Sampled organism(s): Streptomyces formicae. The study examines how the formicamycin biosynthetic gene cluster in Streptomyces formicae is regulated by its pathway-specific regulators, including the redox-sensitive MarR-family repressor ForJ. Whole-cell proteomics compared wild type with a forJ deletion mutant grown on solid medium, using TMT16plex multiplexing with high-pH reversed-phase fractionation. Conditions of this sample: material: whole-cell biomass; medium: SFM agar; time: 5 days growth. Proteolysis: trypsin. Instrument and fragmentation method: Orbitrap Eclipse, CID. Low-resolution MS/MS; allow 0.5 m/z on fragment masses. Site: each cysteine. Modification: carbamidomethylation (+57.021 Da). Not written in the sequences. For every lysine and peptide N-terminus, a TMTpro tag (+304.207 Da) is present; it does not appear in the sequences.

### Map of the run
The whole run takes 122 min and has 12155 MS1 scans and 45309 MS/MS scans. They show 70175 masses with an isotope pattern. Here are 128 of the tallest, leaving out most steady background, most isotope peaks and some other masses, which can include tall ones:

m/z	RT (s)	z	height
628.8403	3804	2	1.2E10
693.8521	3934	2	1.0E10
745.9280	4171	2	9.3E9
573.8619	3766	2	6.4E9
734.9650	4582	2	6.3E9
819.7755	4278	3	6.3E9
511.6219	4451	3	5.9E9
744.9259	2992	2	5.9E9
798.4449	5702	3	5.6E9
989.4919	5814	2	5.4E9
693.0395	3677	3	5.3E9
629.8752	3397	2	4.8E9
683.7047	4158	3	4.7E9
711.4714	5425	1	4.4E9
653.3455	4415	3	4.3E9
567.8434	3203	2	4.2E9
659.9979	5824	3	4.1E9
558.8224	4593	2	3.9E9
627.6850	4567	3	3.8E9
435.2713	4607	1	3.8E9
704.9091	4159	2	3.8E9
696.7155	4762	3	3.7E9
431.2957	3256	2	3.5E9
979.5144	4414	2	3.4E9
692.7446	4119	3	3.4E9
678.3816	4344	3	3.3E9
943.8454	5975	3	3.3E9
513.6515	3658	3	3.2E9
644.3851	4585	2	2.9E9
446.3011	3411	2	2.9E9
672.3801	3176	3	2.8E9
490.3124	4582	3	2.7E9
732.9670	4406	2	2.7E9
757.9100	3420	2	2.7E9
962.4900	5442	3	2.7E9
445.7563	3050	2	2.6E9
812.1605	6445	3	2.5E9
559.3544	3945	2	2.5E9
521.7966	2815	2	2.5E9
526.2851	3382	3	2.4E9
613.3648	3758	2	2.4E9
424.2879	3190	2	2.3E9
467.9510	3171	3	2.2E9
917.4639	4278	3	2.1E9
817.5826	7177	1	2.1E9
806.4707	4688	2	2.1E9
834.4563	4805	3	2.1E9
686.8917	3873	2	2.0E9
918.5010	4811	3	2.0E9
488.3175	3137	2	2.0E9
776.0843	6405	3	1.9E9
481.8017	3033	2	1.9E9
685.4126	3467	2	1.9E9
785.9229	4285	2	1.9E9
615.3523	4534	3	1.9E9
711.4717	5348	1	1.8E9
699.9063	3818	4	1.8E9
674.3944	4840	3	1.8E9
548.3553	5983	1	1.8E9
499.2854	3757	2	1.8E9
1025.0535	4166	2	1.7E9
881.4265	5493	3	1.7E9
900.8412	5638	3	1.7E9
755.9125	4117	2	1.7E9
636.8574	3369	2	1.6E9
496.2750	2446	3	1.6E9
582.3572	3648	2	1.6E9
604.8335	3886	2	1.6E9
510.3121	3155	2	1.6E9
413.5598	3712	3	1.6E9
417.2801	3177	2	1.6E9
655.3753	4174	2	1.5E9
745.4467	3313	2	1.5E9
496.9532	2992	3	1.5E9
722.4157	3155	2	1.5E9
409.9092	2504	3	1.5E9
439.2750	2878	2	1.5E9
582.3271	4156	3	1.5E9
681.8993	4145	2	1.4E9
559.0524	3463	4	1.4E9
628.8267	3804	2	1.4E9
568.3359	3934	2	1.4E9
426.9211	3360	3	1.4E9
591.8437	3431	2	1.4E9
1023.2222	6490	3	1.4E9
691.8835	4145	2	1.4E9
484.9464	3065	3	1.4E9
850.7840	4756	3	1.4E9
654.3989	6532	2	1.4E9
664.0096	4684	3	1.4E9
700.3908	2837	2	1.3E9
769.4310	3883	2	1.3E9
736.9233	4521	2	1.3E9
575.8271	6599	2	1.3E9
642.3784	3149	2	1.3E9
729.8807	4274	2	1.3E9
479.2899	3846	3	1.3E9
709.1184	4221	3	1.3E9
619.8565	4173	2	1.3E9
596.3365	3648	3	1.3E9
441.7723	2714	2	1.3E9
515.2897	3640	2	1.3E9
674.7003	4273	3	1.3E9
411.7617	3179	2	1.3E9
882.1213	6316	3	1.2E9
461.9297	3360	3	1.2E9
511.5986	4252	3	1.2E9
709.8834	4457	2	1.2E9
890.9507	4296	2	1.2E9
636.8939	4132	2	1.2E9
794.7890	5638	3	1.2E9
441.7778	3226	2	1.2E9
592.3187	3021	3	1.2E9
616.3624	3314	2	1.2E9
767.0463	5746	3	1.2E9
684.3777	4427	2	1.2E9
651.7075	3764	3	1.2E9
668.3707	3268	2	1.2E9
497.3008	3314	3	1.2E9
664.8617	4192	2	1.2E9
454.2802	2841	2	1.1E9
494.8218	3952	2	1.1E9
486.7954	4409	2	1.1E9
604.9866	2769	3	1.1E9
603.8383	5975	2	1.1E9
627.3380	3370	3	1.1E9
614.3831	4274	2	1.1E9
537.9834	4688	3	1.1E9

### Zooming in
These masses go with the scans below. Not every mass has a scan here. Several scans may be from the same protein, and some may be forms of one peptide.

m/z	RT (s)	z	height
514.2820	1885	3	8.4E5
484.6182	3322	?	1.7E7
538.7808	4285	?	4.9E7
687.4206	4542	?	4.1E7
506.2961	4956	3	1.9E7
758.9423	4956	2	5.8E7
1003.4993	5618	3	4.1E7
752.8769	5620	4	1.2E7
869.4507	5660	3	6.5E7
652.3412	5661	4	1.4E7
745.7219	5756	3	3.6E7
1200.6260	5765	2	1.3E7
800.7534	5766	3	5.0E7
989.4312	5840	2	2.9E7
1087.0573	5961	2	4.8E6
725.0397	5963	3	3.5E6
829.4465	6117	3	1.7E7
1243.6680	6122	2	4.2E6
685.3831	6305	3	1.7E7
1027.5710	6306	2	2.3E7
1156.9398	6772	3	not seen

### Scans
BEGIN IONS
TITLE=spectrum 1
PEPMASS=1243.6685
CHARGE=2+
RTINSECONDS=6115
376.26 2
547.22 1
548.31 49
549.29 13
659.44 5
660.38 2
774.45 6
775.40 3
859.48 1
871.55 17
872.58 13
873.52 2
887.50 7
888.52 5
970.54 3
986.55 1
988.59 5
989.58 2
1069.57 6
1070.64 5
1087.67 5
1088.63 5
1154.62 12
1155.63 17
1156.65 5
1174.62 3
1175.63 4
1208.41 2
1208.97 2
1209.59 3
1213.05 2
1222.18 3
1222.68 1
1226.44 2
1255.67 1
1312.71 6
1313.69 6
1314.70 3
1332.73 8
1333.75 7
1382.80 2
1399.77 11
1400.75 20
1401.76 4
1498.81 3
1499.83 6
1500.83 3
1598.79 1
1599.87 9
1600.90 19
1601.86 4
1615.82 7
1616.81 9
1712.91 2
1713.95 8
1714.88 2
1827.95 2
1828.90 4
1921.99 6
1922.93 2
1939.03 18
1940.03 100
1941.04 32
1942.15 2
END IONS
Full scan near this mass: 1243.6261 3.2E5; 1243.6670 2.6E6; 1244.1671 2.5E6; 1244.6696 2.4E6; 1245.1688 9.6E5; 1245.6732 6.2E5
Match: AGDPEITVSGTPADLVGWLAGR
P(correct): 0.99
Peaks accounted for: 376.26 -> b1+ | 548.31 -> b3+ | 549.29 -> b3+ isotope | 659.44 -> y6+ | 660.38 -> y6+ isotope | 774.45 -> b5+ | 775.40 -> b5+ isotope | 871.55 -> y8+ | 887.50 -> b6+ | 888.52 -> b6+ isotope | 970.54 -> b7-H2O+ | 986.55 -> y9+ | 988.59 -> b7+ | 989.58 -> b7+ isotope | 1069.57 -> b8-H2O+ | 1070.64 -> b8-H2O+ isotope | 1087.67 -> b8+ | 1154.62 -> y11+ | 1174.62 -> b9+ | 1312.71 -> y13+ | 1313.69 -> y13+ isotope | 1332.73 -> b11+ | 1333.75 -> b11+ isotope | 1399.77 -> y14+ | 1498.81 -> y15+ | 1500.83 -> b13+ | 1599.87 -> y16+ | 1615.82 -> b14+ | 1712.91 -> y17+ | 1827.95 -> b16+ | 1921.99 -> y19-NH3+ | 1922.93 -> y19-NH3+ isotope | 1939.03 -> y19+

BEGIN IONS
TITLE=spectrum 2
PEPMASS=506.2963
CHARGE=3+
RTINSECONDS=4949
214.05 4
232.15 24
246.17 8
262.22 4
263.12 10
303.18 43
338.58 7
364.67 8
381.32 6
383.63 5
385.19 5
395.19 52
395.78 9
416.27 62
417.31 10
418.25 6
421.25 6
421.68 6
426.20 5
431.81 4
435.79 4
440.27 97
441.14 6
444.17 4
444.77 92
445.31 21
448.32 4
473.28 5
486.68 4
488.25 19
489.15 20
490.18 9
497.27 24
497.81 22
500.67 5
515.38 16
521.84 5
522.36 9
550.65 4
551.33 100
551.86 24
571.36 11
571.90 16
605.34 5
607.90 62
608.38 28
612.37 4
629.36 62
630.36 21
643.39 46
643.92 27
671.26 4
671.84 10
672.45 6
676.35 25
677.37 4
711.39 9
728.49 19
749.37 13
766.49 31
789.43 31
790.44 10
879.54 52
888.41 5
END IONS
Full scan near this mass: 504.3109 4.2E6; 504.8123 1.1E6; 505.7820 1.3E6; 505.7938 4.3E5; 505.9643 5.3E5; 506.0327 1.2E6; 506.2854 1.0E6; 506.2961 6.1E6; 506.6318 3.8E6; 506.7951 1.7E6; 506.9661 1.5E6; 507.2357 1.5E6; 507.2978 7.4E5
Match: NADALVNVLAGR
P(correct): 0.99
Peaks accounted for: 232.15 -> y2+ | 303.18 -> y3+ | 364.67 -> y7++ | 416.27 -> y4+ | 417.31 -> y4+ isotope | 421.25 -> y8++ | 435.79 -> b6-H2O++ | 444.77 -> b6++ | 473.28 -> b2-NH3+ | 497.27 -> y5-H2O+ | 515.38 -> y5+ | 551.33 -> b8++ | 605.34 -> b3+ | 607.90 -> b9++ | 612.37 -> y6-NH3+ | 629.36 -> y6+ | 630.36 -> y6+ isotope | 643.39 -> b10++ | 671.84 -> b11++ | 676.35 -> b4+ | 677.37 -> b4+ isotope | 711.39 -> y7-NH3+ | 728.49 -> y7+ | 789.43 -> b5+ | 790.44 -> b5+ isotope | 888.41 -> b6+

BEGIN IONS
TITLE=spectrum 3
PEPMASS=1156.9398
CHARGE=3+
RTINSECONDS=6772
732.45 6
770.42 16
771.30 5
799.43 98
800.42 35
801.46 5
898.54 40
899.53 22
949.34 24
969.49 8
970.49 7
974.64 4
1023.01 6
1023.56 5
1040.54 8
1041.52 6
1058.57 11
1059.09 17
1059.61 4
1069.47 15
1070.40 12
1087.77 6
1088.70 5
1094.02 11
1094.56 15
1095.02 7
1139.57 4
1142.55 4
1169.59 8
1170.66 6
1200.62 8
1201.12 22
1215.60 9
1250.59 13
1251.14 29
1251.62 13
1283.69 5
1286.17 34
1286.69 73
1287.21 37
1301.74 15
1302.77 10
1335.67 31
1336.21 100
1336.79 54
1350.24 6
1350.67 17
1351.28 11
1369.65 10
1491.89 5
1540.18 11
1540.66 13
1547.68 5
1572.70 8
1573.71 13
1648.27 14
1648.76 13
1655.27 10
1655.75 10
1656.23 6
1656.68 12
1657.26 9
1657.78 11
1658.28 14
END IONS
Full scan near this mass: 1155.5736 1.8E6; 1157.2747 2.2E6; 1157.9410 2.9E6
Match: LDEALGALDVTLDDADLAAIEAAVPADAAAGAR
P(correct): 0.90
Peaks accounted for: 799.43 -> y9+ | 800.42 -> y9+ isotope | 898.54 -> y10+ | 899.53 -> y10+ isotope | 969.49 -> y11+ | 974.64 -> b7+ | 1023.01 -> b17++ | 1040.54 -> y12+ | 1041.52 -> y12+ isotope | 1058.57 -> b18++ | 1087.77 -> b8+ | 1088.70 -> b8+ isotope | 1094.56 -> b19++ | 1169.59 -> y13+ | 1170.66 -> y13+ isotope | 1215.60 -> b21++ | 1251.14 -> b22++ | 1286.17 -> b23++ | 1301.74 -> b10+ | 1302.77 -> b10+ isotope | 1335.67 -> b24++ | 1336.79 -> y15-NH3+ | 1648.27 -> b32++

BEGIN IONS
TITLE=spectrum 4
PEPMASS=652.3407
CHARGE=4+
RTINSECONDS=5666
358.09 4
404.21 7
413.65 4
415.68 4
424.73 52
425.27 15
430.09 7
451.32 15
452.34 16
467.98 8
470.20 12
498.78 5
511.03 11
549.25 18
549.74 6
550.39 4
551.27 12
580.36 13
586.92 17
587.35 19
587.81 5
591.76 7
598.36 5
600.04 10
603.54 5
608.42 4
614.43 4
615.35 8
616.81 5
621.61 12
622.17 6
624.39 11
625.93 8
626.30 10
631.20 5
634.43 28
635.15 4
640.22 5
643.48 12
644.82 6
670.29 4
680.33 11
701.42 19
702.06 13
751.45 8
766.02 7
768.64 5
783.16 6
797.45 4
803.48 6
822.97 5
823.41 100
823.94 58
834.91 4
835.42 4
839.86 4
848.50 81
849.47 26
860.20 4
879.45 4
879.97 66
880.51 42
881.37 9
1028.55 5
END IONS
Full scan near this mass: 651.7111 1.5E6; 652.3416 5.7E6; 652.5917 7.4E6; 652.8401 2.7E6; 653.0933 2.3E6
Match: HVDLGIGYELEDLPAEFTQR
P(correct): 0.99
Peaks accounted for: 404.21 -> y3+ | 424.73 -> y7++ | 470.20 -> b6++ | 551.27 -> y4+ | 580.36 -> b8++ | 680.33 -> y5+ | 701.42 -> b10++ | 751.45 -> y6+ | 766.02 -> b11++ | 823.41 -> b12++ | 848.50 -> y7+ | 849.47 -> y7+ isotope | 879.97 -> b13++ | 1028.55 -> b16++

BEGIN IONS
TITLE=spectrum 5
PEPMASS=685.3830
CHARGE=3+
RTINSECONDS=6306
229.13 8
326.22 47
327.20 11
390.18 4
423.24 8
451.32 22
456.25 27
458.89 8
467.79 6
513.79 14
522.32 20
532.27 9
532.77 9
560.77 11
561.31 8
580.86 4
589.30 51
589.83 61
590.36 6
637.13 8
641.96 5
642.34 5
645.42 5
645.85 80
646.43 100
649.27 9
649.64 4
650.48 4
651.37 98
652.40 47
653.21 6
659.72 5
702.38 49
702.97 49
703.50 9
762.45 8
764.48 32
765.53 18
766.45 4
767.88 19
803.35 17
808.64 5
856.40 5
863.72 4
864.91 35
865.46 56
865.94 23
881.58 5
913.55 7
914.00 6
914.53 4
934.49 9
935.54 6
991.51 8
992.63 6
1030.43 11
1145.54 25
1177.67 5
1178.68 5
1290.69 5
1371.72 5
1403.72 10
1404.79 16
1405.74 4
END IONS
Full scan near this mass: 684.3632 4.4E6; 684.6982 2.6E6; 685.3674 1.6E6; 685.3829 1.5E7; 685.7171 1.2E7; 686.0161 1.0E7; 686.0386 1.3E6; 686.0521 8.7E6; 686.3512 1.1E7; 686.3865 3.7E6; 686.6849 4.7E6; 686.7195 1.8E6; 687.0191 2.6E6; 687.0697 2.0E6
Match: EGSALTAEGGLLPDLPPL
P(correct): 0.99
Peaks accounted for: 229.13 -> y2+ | 326.22 -> y3+ | 532.27 -> b8++ | 560.77 -> b9++ | 589.30 -> b10++ | 645.85 -> b11++ | 649.27 -> b4+ | 651.37 -> y6+ | 652.40 -> y6+ isotope | 702.38 -> b12++ | 762.45 -> b5+ | 764.48 -> y7+ | 765.53 -> y7+ isotope | 808.64 -> b14++ | 863.72 -> b6+ | 865.46 -> b15++ | 913.55 -> b16++ | 934.49 -> b7+ or y9+ | 991.51 -> y10+ | 992.63 -> y10+ isotope | 1177.67 -> b10+ | 1290.69 -> b11+ | 1403.72 -> b12+

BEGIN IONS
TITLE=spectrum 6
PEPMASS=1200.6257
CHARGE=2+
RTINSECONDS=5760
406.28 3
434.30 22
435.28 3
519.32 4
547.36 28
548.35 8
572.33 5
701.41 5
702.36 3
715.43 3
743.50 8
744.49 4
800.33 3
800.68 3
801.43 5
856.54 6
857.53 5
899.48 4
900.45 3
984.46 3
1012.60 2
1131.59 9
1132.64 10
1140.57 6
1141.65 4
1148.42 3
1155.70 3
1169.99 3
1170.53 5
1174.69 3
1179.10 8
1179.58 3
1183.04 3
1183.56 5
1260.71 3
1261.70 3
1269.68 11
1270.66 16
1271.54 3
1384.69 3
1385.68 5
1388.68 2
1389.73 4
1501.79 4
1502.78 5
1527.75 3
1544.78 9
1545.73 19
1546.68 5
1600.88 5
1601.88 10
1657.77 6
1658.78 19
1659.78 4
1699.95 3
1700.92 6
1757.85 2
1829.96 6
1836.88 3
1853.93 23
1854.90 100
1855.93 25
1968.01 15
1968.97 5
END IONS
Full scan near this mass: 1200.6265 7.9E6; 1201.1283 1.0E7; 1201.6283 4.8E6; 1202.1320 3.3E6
Match: EIPVICDEQLVVEYYAR
P(correct): 0.99
Peaks accounted for: 406.28 -> a1+ | 434.30 -> b1+ | 435.28 -> b1+ isotope | 519.32 -> a2+ | 547.36 -> b2+ | 548.35 -> b2+ isotope | 572.33 -> y4+ | 701.41 -> y5+ | 702.36 -> y5+ isotope | 715.43 -> a4+ | 743.50 -> b4+ | 744.49 -> b4+ isotope | 800.33 -> y6+ | 856.54 -> b5+ | 899.48 -> y7+ | 900.45 -> y7+ isotope | 1012.60 -> y8+ | 1131.59 -> b7+ | 1140.57 -> y9+ | 1141.65 -> y9+ isotope | 1260.71 -> b8+ | 1269.68 -> y10+ | 1384.69 -> y11+ | 1388.68 -> b9+ | 1501.79 -> b10+ | 1527.75 -> y12-NH3+ | 1544.78 -> y12+ | 1600.88 -> b11+ | 1657.77 -> y13+ | 1699.95 -> b12+ | 1836.88 -> y15-NH3+ | 1853.93 -> y15+

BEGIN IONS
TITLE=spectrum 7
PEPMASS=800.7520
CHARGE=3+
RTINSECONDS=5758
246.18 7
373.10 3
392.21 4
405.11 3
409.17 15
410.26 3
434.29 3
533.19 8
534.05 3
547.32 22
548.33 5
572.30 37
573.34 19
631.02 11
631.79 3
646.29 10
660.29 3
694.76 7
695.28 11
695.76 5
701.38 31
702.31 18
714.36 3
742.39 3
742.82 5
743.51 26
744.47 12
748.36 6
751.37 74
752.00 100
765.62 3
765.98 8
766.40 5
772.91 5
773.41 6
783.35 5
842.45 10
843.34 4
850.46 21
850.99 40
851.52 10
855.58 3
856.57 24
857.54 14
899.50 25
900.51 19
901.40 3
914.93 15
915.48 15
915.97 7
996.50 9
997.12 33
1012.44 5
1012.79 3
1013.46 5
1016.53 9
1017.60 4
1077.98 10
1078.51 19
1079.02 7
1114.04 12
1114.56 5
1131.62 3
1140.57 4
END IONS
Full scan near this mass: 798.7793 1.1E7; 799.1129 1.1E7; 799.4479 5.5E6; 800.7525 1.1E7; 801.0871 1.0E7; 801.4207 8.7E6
The same neutral mass as scan 6, at another charge and at about the same time. Shared peaks include that scan's b4+, b5+, b7+, y4+, y5+, y7+, y8+ and y9+.
Match: EIPVICDEQLVVEYYAR
P(correct): 0.99
Peaks accounted for: 246.18 -> y2+ | 392.21 -> y3-NH3+ | 409.17 -> y3+ | 410.26 -> y3+ isotope | 434.29 -> b1+ | 547.32 -> b2+ | 548.33 -> b2+ isotope | 572.30 -> y4+ | 631.02 -> b8++ | 695.28 -> b9++ | 701.38 -> y5+ | 702.31 -> y5+ isotope | 742.39 -> b10-H2O++ | 743.51 -> b4+ | 744.47 -> b4+ isotope | 751.37 -> b10++ | 772.91 -> y12++ | 783.35 -> y6-NH3+ | 850.46 -> b12++ | 856.57 -> b5+ | 857.54 -> b5+ isotope | 899.50 -> y7+ | 914.93 -> b13++ | 996.50 -> b14++ | 1012.44 -> y8+ | 1016.53 -> b6+ | 1017.60 -> b6+ isotope | 1078.51 -> b15++ | 1114.04 -> b16++ | 1131.62 -> b7+ | 1140.57 -> y9+

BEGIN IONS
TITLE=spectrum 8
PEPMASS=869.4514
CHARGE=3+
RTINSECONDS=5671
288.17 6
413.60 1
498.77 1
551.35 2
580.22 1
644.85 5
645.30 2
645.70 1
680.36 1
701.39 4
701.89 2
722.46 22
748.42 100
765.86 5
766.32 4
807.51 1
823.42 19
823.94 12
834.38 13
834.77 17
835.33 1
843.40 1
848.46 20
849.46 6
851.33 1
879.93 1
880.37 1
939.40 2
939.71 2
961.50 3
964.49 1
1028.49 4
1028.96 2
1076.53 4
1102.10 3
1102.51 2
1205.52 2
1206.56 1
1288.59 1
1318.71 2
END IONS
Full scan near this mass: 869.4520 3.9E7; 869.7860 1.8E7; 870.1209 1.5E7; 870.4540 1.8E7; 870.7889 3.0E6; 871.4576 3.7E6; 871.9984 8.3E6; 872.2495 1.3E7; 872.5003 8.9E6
Same neutral mass as scan 4, at another charge and at about the same time. Shared peaks include scan 4's b10++, b11++, b12++, b16++, y4+, y5+ and y7+.
Match: HVDLGIGYELEDLPAEFTQR
P(correct): 0.99
Peaks accounted for: 551.35 -> y4+ | 644.85 -> b9++ | 680.36 -> y5+ | 701.39 -> b10++ | 765.86 -> b11++ | 823.42 -> b12++ | 834.77 -> y14++ | 848.46 -> y7+ | 849.46 -> y7+ isotope | 961.50 -> y8+ | 1028.49 -> b16++ | 1076.53 -> y9+ | 1102.10 -> b17++ | 1205.52 -> y10+ | 1206.56 -> y10+ isotope | 1318.71 -> y11+

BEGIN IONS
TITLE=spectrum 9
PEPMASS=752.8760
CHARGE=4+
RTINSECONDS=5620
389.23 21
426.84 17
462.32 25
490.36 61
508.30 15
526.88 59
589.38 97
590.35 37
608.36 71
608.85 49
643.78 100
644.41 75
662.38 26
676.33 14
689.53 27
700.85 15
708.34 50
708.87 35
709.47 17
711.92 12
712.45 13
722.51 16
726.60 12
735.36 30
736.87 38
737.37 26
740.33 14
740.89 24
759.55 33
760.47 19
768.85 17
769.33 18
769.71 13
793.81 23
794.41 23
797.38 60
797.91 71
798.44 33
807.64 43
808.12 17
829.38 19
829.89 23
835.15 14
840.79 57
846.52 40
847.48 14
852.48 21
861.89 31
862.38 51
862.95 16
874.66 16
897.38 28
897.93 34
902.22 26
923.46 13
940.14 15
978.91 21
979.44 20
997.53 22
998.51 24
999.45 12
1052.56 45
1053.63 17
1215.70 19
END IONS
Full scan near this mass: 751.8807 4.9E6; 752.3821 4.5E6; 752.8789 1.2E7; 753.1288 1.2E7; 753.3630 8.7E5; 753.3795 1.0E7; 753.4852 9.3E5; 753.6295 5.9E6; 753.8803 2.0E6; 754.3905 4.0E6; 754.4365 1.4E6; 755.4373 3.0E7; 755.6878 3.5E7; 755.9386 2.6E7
Match: AAELYAEYAEGGGADQDFSGIVTTLR
P(correct): 0.99
Peaks accounted for: 389.23 -> y3+ | 490.36 -> y4+ | 589.38 -> y5+ | 590.35 -> y5+ isotope | 676.33 -> y12++ | 689.53 -> b4+ | 711.92 -> y13++ | 740.33 -> y14++ | 759.55 -> y7+ | 760.47 -> y7+ isotope | 768.85 -> y15++ | 797.38 -> y16++ | 829.89 -> b14++ | 846.52 -> y8+ | 847.48 -> y8+ isotope | 852.48 -> b5+ | 862.38 -> y17++ | 897.93 -> y18++ | 923.46 -> b6+ | 978.91 -> y19++ | 1052.56 -> b7+ | 1053.63 -> b7+ isotope | 1215.70 -> b8+

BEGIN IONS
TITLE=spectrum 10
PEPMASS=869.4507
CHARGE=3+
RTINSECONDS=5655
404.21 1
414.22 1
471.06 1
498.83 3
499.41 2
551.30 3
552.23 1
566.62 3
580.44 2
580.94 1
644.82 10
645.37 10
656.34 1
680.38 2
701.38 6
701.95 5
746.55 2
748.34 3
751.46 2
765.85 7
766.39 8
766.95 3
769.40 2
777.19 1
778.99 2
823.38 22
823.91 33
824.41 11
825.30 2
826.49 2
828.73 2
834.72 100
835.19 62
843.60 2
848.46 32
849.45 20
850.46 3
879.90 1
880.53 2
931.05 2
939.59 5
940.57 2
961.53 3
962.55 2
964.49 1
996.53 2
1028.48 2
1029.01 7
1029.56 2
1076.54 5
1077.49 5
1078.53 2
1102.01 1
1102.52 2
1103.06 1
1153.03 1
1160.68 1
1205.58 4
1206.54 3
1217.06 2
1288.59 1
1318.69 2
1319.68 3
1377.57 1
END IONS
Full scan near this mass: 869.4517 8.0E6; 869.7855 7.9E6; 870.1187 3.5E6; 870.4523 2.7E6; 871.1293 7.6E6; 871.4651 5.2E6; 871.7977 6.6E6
Same precursor as scan 8 and at about the same time. Recurring here: that scan's y4+, y5+, y7+, y8+, y9+, y10+, y11+ and y14++.
Match: HVDLGIGYELEDLPAEFTQR
P(correct): 0.99
Peaks accounted for: 498.83 -> b7++ | 551.30 -> y4+ | 552.23 -> y4+ isotope | 580.44 -> b8++ | 644.82 -> b9++ | 680.38 -> y5+ | 701.38 -> b10++ | 766.39 -> b11++ | 823.91 -> b12++ | 834.72 -> y14++ | 848.46 -> y7+ | 849.45 -> y7+ isotope | 939.59 -> b6+ | 940.57 -> b6+ isotope | 961.53 -> y8+ | 962.55 -> y8+ isotope | 1029.01 -> b16++ | 1076.54 -> y9+ | 1205.58 -> y10+ | 1206.54 -> y10+ isotope | 1318.69 -> y11+

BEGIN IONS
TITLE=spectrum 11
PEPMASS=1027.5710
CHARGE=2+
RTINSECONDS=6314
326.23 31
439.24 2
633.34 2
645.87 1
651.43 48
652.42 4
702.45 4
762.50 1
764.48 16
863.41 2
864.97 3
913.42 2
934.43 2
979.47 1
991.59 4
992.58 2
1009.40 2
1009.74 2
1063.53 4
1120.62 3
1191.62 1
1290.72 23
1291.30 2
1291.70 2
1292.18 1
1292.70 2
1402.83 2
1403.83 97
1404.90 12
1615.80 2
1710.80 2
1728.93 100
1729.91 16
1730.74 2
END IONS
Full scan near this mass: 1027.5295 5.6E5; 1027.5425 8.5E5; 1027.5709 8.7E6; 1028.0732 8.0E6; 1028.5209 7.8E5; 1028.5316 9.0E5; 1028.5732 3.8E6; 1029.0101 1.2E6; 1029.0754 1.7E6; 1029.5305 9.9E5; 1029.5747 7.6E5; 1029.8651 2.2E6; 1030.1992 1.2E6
Same neutral mass as scan 5, at another charge and at about the same time. Shared peaks include scan 5's b5+, b11+, b12+, y3+, y6+, y7+ and y10+.
Match: EGSALTAEGGLLPDLPPL
P(correct): 0.99
Peaks accounted for: 326.23 -> y3+ | 439.24 -> y4+ | 633.34 -> y6-H2O+ | 651.43 -> y6+ | 652.42 -> y6+ isotope | 762.50 -> b5+ | 764.48 -> y7+ | 934.43 -> b7+ | 991.59 -> y10+ | 992.58 -> y10+ isotope | 1063.53 -> b8+ | 1290.72 -> b11+ | 1292.70 -> y13+ | 1403.83 -> b12+ | 1404.90 -> b12+ isotope | 1615.80 -> b14+ | 1728.93 -> b15+ | 1729.91 -> b15+ isotope

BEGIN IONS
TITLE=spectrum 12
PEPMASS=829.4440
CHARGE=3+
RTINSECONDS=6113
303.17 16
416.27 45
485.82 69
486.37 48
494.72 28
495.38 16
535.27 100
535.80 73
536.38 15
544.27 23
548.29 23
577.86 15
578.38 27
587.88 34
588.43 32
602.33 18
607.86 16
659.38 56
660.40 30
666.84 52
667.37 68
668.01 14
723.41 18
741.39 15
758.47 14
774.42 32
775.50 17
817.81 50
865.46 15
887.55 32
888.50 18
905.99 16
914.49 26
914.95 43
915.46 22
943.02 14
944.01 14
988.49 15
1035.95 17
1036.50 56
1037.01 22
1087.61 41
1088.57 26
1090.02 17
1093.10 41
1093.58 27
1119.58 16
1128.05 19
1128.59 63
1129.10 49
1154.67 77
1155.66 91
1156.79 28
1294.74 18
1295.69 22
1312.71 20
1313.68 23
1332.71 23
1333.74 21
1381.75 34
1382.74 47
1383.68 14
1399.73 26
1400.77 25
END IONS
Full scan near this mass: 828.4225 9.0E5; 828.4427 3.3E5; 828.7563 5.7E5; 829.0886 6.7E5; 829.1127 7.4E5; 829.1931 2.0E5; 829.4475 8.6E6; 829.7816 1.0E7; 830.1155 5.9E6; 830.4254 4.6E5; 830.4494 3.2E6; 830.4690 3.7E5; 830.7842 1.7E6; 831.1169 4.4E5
The same neutral mass as scan 1, in a different charge state and at about the same time. Shared peaks include that scan's b6+, b7+, b8+, b11+, y6+, y11+, y13+ and y14+.
Match: AGDPEITVSGTPADLVGWLAGR
P(correct): 0.99
Peaks accounted for: 303.17 -> y3+ | 416.27 -> y4+ | 548.29 -> b3+ | 577.86 -> y11++ | 602.33 -> y5+ | 659.38 -> y6+ | 660.40 -> y6+ isotope | 666.84 -> b11++ | 758.47 -> y7+ | 774.42 -> b5+ | 775.50 -> b5+ isotope | 887.55 -> b6+ | 888.50 -> b6+ isotope | 914.95 -> b16++ | 943.02 -> b17++ | 988.49 -> b7+ | 1036.50 -> b18++ | 1087.61 -> b8+ | 1088.57 -> b8+ isotope | 1128.59 -> b20++ | 1154.67 -> y11+ | 1294.74 -> y13-H2O+ | 1295.69 -> y13-NH3+ | 1312.71 -> y13+ | 1332.71 -> b11+ | 1333.74 -> b11+ isotope | 1399.73 -> y14+ | 1400.77 -> y14+ isotope

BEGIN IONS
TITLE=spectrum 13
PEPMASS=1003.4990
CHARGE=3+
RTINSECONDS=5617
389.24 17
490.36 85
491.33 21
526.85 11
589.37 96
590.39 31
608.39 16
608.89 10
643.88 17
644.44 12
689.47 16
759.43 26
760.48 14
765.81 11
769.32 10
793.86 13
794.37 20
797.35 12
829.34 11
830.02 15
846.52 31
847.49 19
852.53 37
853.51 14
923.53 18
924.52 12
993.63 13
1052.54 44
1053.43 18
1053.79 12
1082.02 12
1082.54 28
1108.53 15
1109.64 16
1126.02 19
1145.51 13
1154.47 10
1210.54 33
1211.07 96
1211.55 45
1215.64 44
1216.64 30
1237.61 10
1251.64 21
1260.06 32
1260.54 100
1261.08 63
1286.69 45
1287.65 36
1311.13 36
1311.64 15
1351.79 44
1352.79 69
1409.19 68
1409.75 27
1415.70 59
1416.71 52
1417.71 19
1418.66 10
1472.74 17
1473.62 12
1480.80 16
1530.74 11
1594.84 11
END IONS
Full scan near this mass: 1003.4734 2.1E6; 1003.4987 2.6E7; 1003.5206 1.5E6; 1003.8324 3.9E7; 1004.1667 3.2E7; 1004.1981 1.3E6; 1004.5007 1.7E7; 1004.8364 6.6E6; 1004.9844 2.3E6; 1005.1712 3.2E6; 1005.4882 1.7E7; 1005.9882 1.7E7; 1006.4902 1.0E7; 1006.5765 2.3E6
Same neutral mass as scan 9, at another charge and at about the same time. Shared peaks include that scan's b8+, y3+, y4+, y5+, y7+, y8+, y15++ and y16++.
Match: AAELYAEYAEGGGADQDFSGIVTTLR
P(correct): 0.99
Peaks accounted for: 389.24 -> y3+ | 490.36 -> y4+ | 491.33 -> y4+ isotope | 589.37 -> y5+ | 590.39 -> y5+ isotope | 608.39 -> b8++ | 643.88 -> b9++ | 689.47 -> b4+ | 759.43 -> y7+ | 760.48 -> y7+ isotope | 769.32 -> y15++ | 794.37 -> b13++ | 797.35 -> y16++ | 829.34 -> b14++ | 846.52 -> y8+ | 847.49 -> y8+ isotope | 852.53 -> b5+ | 853.51 -> b5+ isotope | 923.53 -> b6+ | 924.52 -> b6+ isotope | 993.63 -> y9+ | 1052.54 -> b7+ | 1053.43 -> b7+ isotope | 1082.02 -> b18++ | 1108.53 -> y10+ | 1154.47 -> b20++ | 1210.54 -> b21++ | 1215.64 -> b8+ | 1216.64 -> b8+ isotope | 1260.54 -> b22++ | 1286.69 -> b9+ | 1287.65 -> b9+ isotope | 1351.79 -> y12+ | 1415.70 -> b10+ | 1416.71 -> b10+ isotope | 1472.74 -> b11+ | 1473.62 -> b11+ isotope

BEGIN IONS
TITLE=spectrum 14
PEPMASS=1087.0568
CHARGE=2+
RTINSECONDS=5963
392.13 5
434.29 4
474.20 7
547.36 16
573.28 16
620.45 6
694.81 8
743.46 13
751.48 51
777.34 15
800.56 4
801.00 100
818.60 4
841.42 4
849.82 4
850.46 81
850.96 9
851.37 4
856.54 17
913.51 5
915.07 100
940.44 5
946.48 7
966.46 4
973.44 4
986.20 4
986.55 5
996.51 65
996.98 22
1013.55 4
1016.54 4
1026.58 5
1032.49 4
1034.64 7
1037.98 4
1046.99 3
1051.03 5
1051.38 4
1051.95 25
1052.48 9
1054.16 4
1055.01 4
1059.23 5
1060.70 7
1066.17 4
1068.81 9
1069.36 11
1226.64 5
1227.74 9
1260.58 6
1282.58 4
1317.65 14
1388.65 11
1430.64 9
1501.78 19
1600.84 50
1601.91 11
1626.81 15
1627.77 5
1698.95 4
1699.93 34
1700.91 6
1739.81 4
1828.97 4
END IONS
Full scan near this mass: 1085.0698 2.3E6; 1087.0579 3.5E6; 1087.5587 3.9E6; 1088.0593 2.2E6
Relative to scan 7, the neutral mass is about 227.14 Da lighter. Recurring here: scan 7's b1+, b2+, b4+, b5+ and b6+. Shifted by that mass: scan 7's y5+ to 474.20 (y3+ here), y9+ to 913.51 (y7+ here).
Match: EIPVICDEQLVVEYY
P(correct): 0.99
Peaks accounted for: 434.29 -> b1+ | 474.20 -> y3+ | 547.36 -> b2+ | 573.28 -> y4+ | 743.46 -> b4+ | 856.54 -> b5+ | 913.51 -> y7+ | 1016.54 -> b6+ | 1260.58 -> b8+ | 1317.65 -> y10+ | 1388.65 -> b9+ | 1430.64 -> y11+ | 1501.78 -> b10+ | 1600.84 -> b11+ | 1601.91 -> b11+ isotope | 1626.81 -> y13+ | 1627.77 -> y13+ isotope | 1699.93 -> b12+ | 1700.91 -> b12+ isotope | 1739.81 -> y14+ | 1828.97 -> b13+

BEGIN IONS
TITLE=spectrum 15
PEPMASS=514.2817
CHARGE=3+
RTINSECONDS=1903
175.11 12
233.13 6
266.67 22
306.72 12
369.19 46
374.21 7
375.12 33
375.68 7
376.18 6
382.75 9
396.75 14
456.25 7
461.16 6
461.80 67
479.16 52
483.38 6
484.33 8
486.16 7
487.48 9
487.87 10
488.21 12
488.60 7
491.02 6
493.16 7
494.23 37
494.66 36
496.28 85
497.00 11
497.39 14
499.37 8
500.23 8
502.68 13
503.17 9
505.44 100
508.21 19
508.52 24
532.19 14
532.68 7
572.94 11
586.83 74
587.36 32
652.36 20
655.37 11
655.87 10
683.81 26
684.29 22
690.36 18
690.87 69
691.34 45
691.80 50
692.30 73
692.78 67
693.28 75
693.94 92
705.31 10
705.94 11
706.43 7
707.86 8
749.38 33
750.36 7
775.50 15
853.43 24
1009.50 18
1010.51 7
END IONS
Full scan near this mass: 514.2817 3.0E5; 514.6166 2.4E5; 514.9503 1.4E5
Match: ARPYPPGEHGR
P(correct): 0.99
Peaks accounted for: 175.11 -> y1+ | 266.67 -> b2++ | 369.19 -> y3+ | 375.12 -> y7++ | 396.75 -> b4++ | 494.23 -> b6++ | 505.44 -> y9++ | 508.52 -> parent-H2O+++ | 532.19 -> b2+ | 586.83 -> b8++ | 652.36 -> y6+ | 655.37 -> b9++ | 683.81 -> b10++ | 749.38 -> y7+ | 750.36 -> y7+ isotope | 775.50 -> b4-NH3+ | 1009.50 -> y9+ | 1010.51 -> y9+ isotope

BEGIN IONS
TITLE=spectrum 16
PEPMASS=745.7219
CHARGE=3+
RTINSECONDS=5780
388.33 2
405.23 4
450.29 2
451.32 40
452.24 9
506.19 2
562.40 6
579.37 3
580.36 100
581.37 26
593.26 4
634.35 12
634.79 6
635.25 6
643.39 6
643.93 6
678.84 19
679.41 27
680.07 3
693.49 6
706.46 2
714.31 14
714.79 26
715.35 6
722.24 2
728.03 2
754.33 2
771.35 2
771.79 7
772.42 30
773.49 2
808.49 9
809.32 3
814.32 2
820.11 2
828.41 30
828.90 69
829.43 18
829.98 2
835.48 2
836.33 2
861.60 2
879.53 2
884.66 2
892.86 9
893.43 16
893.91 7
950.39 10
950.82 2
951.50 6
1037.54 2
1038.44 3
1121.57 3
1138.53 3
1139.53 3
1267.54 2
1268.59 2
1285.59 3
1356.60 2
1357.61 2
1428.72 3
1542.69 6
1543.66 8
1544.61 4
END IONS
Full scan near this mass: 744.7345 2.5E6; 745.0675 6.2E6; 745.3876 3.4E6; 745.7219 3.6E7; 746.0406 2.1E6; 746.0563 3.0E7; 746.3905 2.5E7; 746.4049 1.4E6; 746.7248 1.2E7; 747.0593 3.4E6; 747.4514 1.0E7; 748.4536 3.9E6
Match: none found

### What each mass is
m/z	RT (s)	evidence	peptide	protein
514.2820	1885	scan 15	ARPYPPGEHGR	rpsD
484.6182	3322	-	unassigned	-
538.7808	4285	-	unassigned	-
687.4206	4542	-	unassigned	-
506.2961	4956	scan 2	NADALVNVLAGR	Maleylpyruvate isomerase, mycothiol-dependent (A0A291Q5Z9)
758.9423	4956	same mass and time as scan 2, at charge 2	NADALVNVLAGR	Maleylpyruvate isomerase, mycothiol-dependent (A0A291Q5Z9)
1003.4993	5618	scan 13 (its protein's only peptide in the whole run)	AAELYAEYAEGGGADQDFSGIVTTLR	3-hydroxyisobutyrate dehydrogenase (A0A291QMI1) (rests on one peptide)
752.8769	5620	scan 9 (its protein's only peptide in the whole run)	AAELYAEYAEGGGADQDFSGIVTTLR	3-hydroxyisobutyrate dehydrogenase (A0A291QMI1) (rests on one peptide)
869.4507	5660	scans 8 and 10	HVDLGIGYELEDLPAEFTQR	Maleylpyruvate isomerase, mycothiol-dependent (A0A291Q5Z9)
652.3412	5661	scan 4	HVDLGIGYELEDLPAEFTQR	Maleylpyruvate isomerase, mycothiol-dependent (A0A291Q5Z9)
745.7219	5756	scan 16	unassigned	-
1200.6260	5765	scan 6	EIPVICDEQLVVEYYAR	rpsD
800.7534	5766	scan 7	EIPVICDEQLVVEYYAR	rpsD
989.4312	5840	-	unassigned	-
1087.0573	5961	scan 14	EIPVICDEQLVVEYY	rpsD
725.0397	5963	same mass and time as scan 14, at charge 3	EIPVICDEQLVVEYY	rpsD
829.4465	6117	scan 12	AGDPEITVSGTPADLVGWLAGR	Maleylpyruvate isomerase, mycothiol-dependent (A0A291Q5Z9)
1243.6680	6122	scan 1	AGDPEITVSGTPADLVGWLAGR	Maleylpyruvate isomerase, mycothiol-dependent (A0A291Q5Z9)
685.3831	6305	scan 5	EGSALTAEGGLLPDLPPL	Maleylpyruvate isomerase, mycothiol-dependent (A0A291Q5Z9)
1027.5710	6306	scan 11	EGSALTAEGGLLPDLPPL	Maleylpyruvate isomerase, mycothiol-dependent (A0A291Q5Z9)
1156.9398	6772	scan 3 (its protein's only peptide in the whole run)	LDEALGALDVTLDDADLAAIEAAVPADAAAGAR	Aldo-keto reductase (A0A291Q7E4) (rests on one peptide)

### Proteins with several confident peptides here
- Scans 1, 2, 4, 5, 8, 10, 11 and 12: 4 peptides of Maleylpyruvate isomerase, mycothiol-dependent (KY5_1889, A0A291Q5Z9). These scans cover residues 84-95, 169-188, 220-241 and 243-260 of its 260 residues.
- Scans 6, 7, 14 and 15: 3 peptides of Small ribosomal subunit protein uS4 (rpsD, A0A291Q476). These scans cover residues 29-39 and 188-204 of its 204 residues.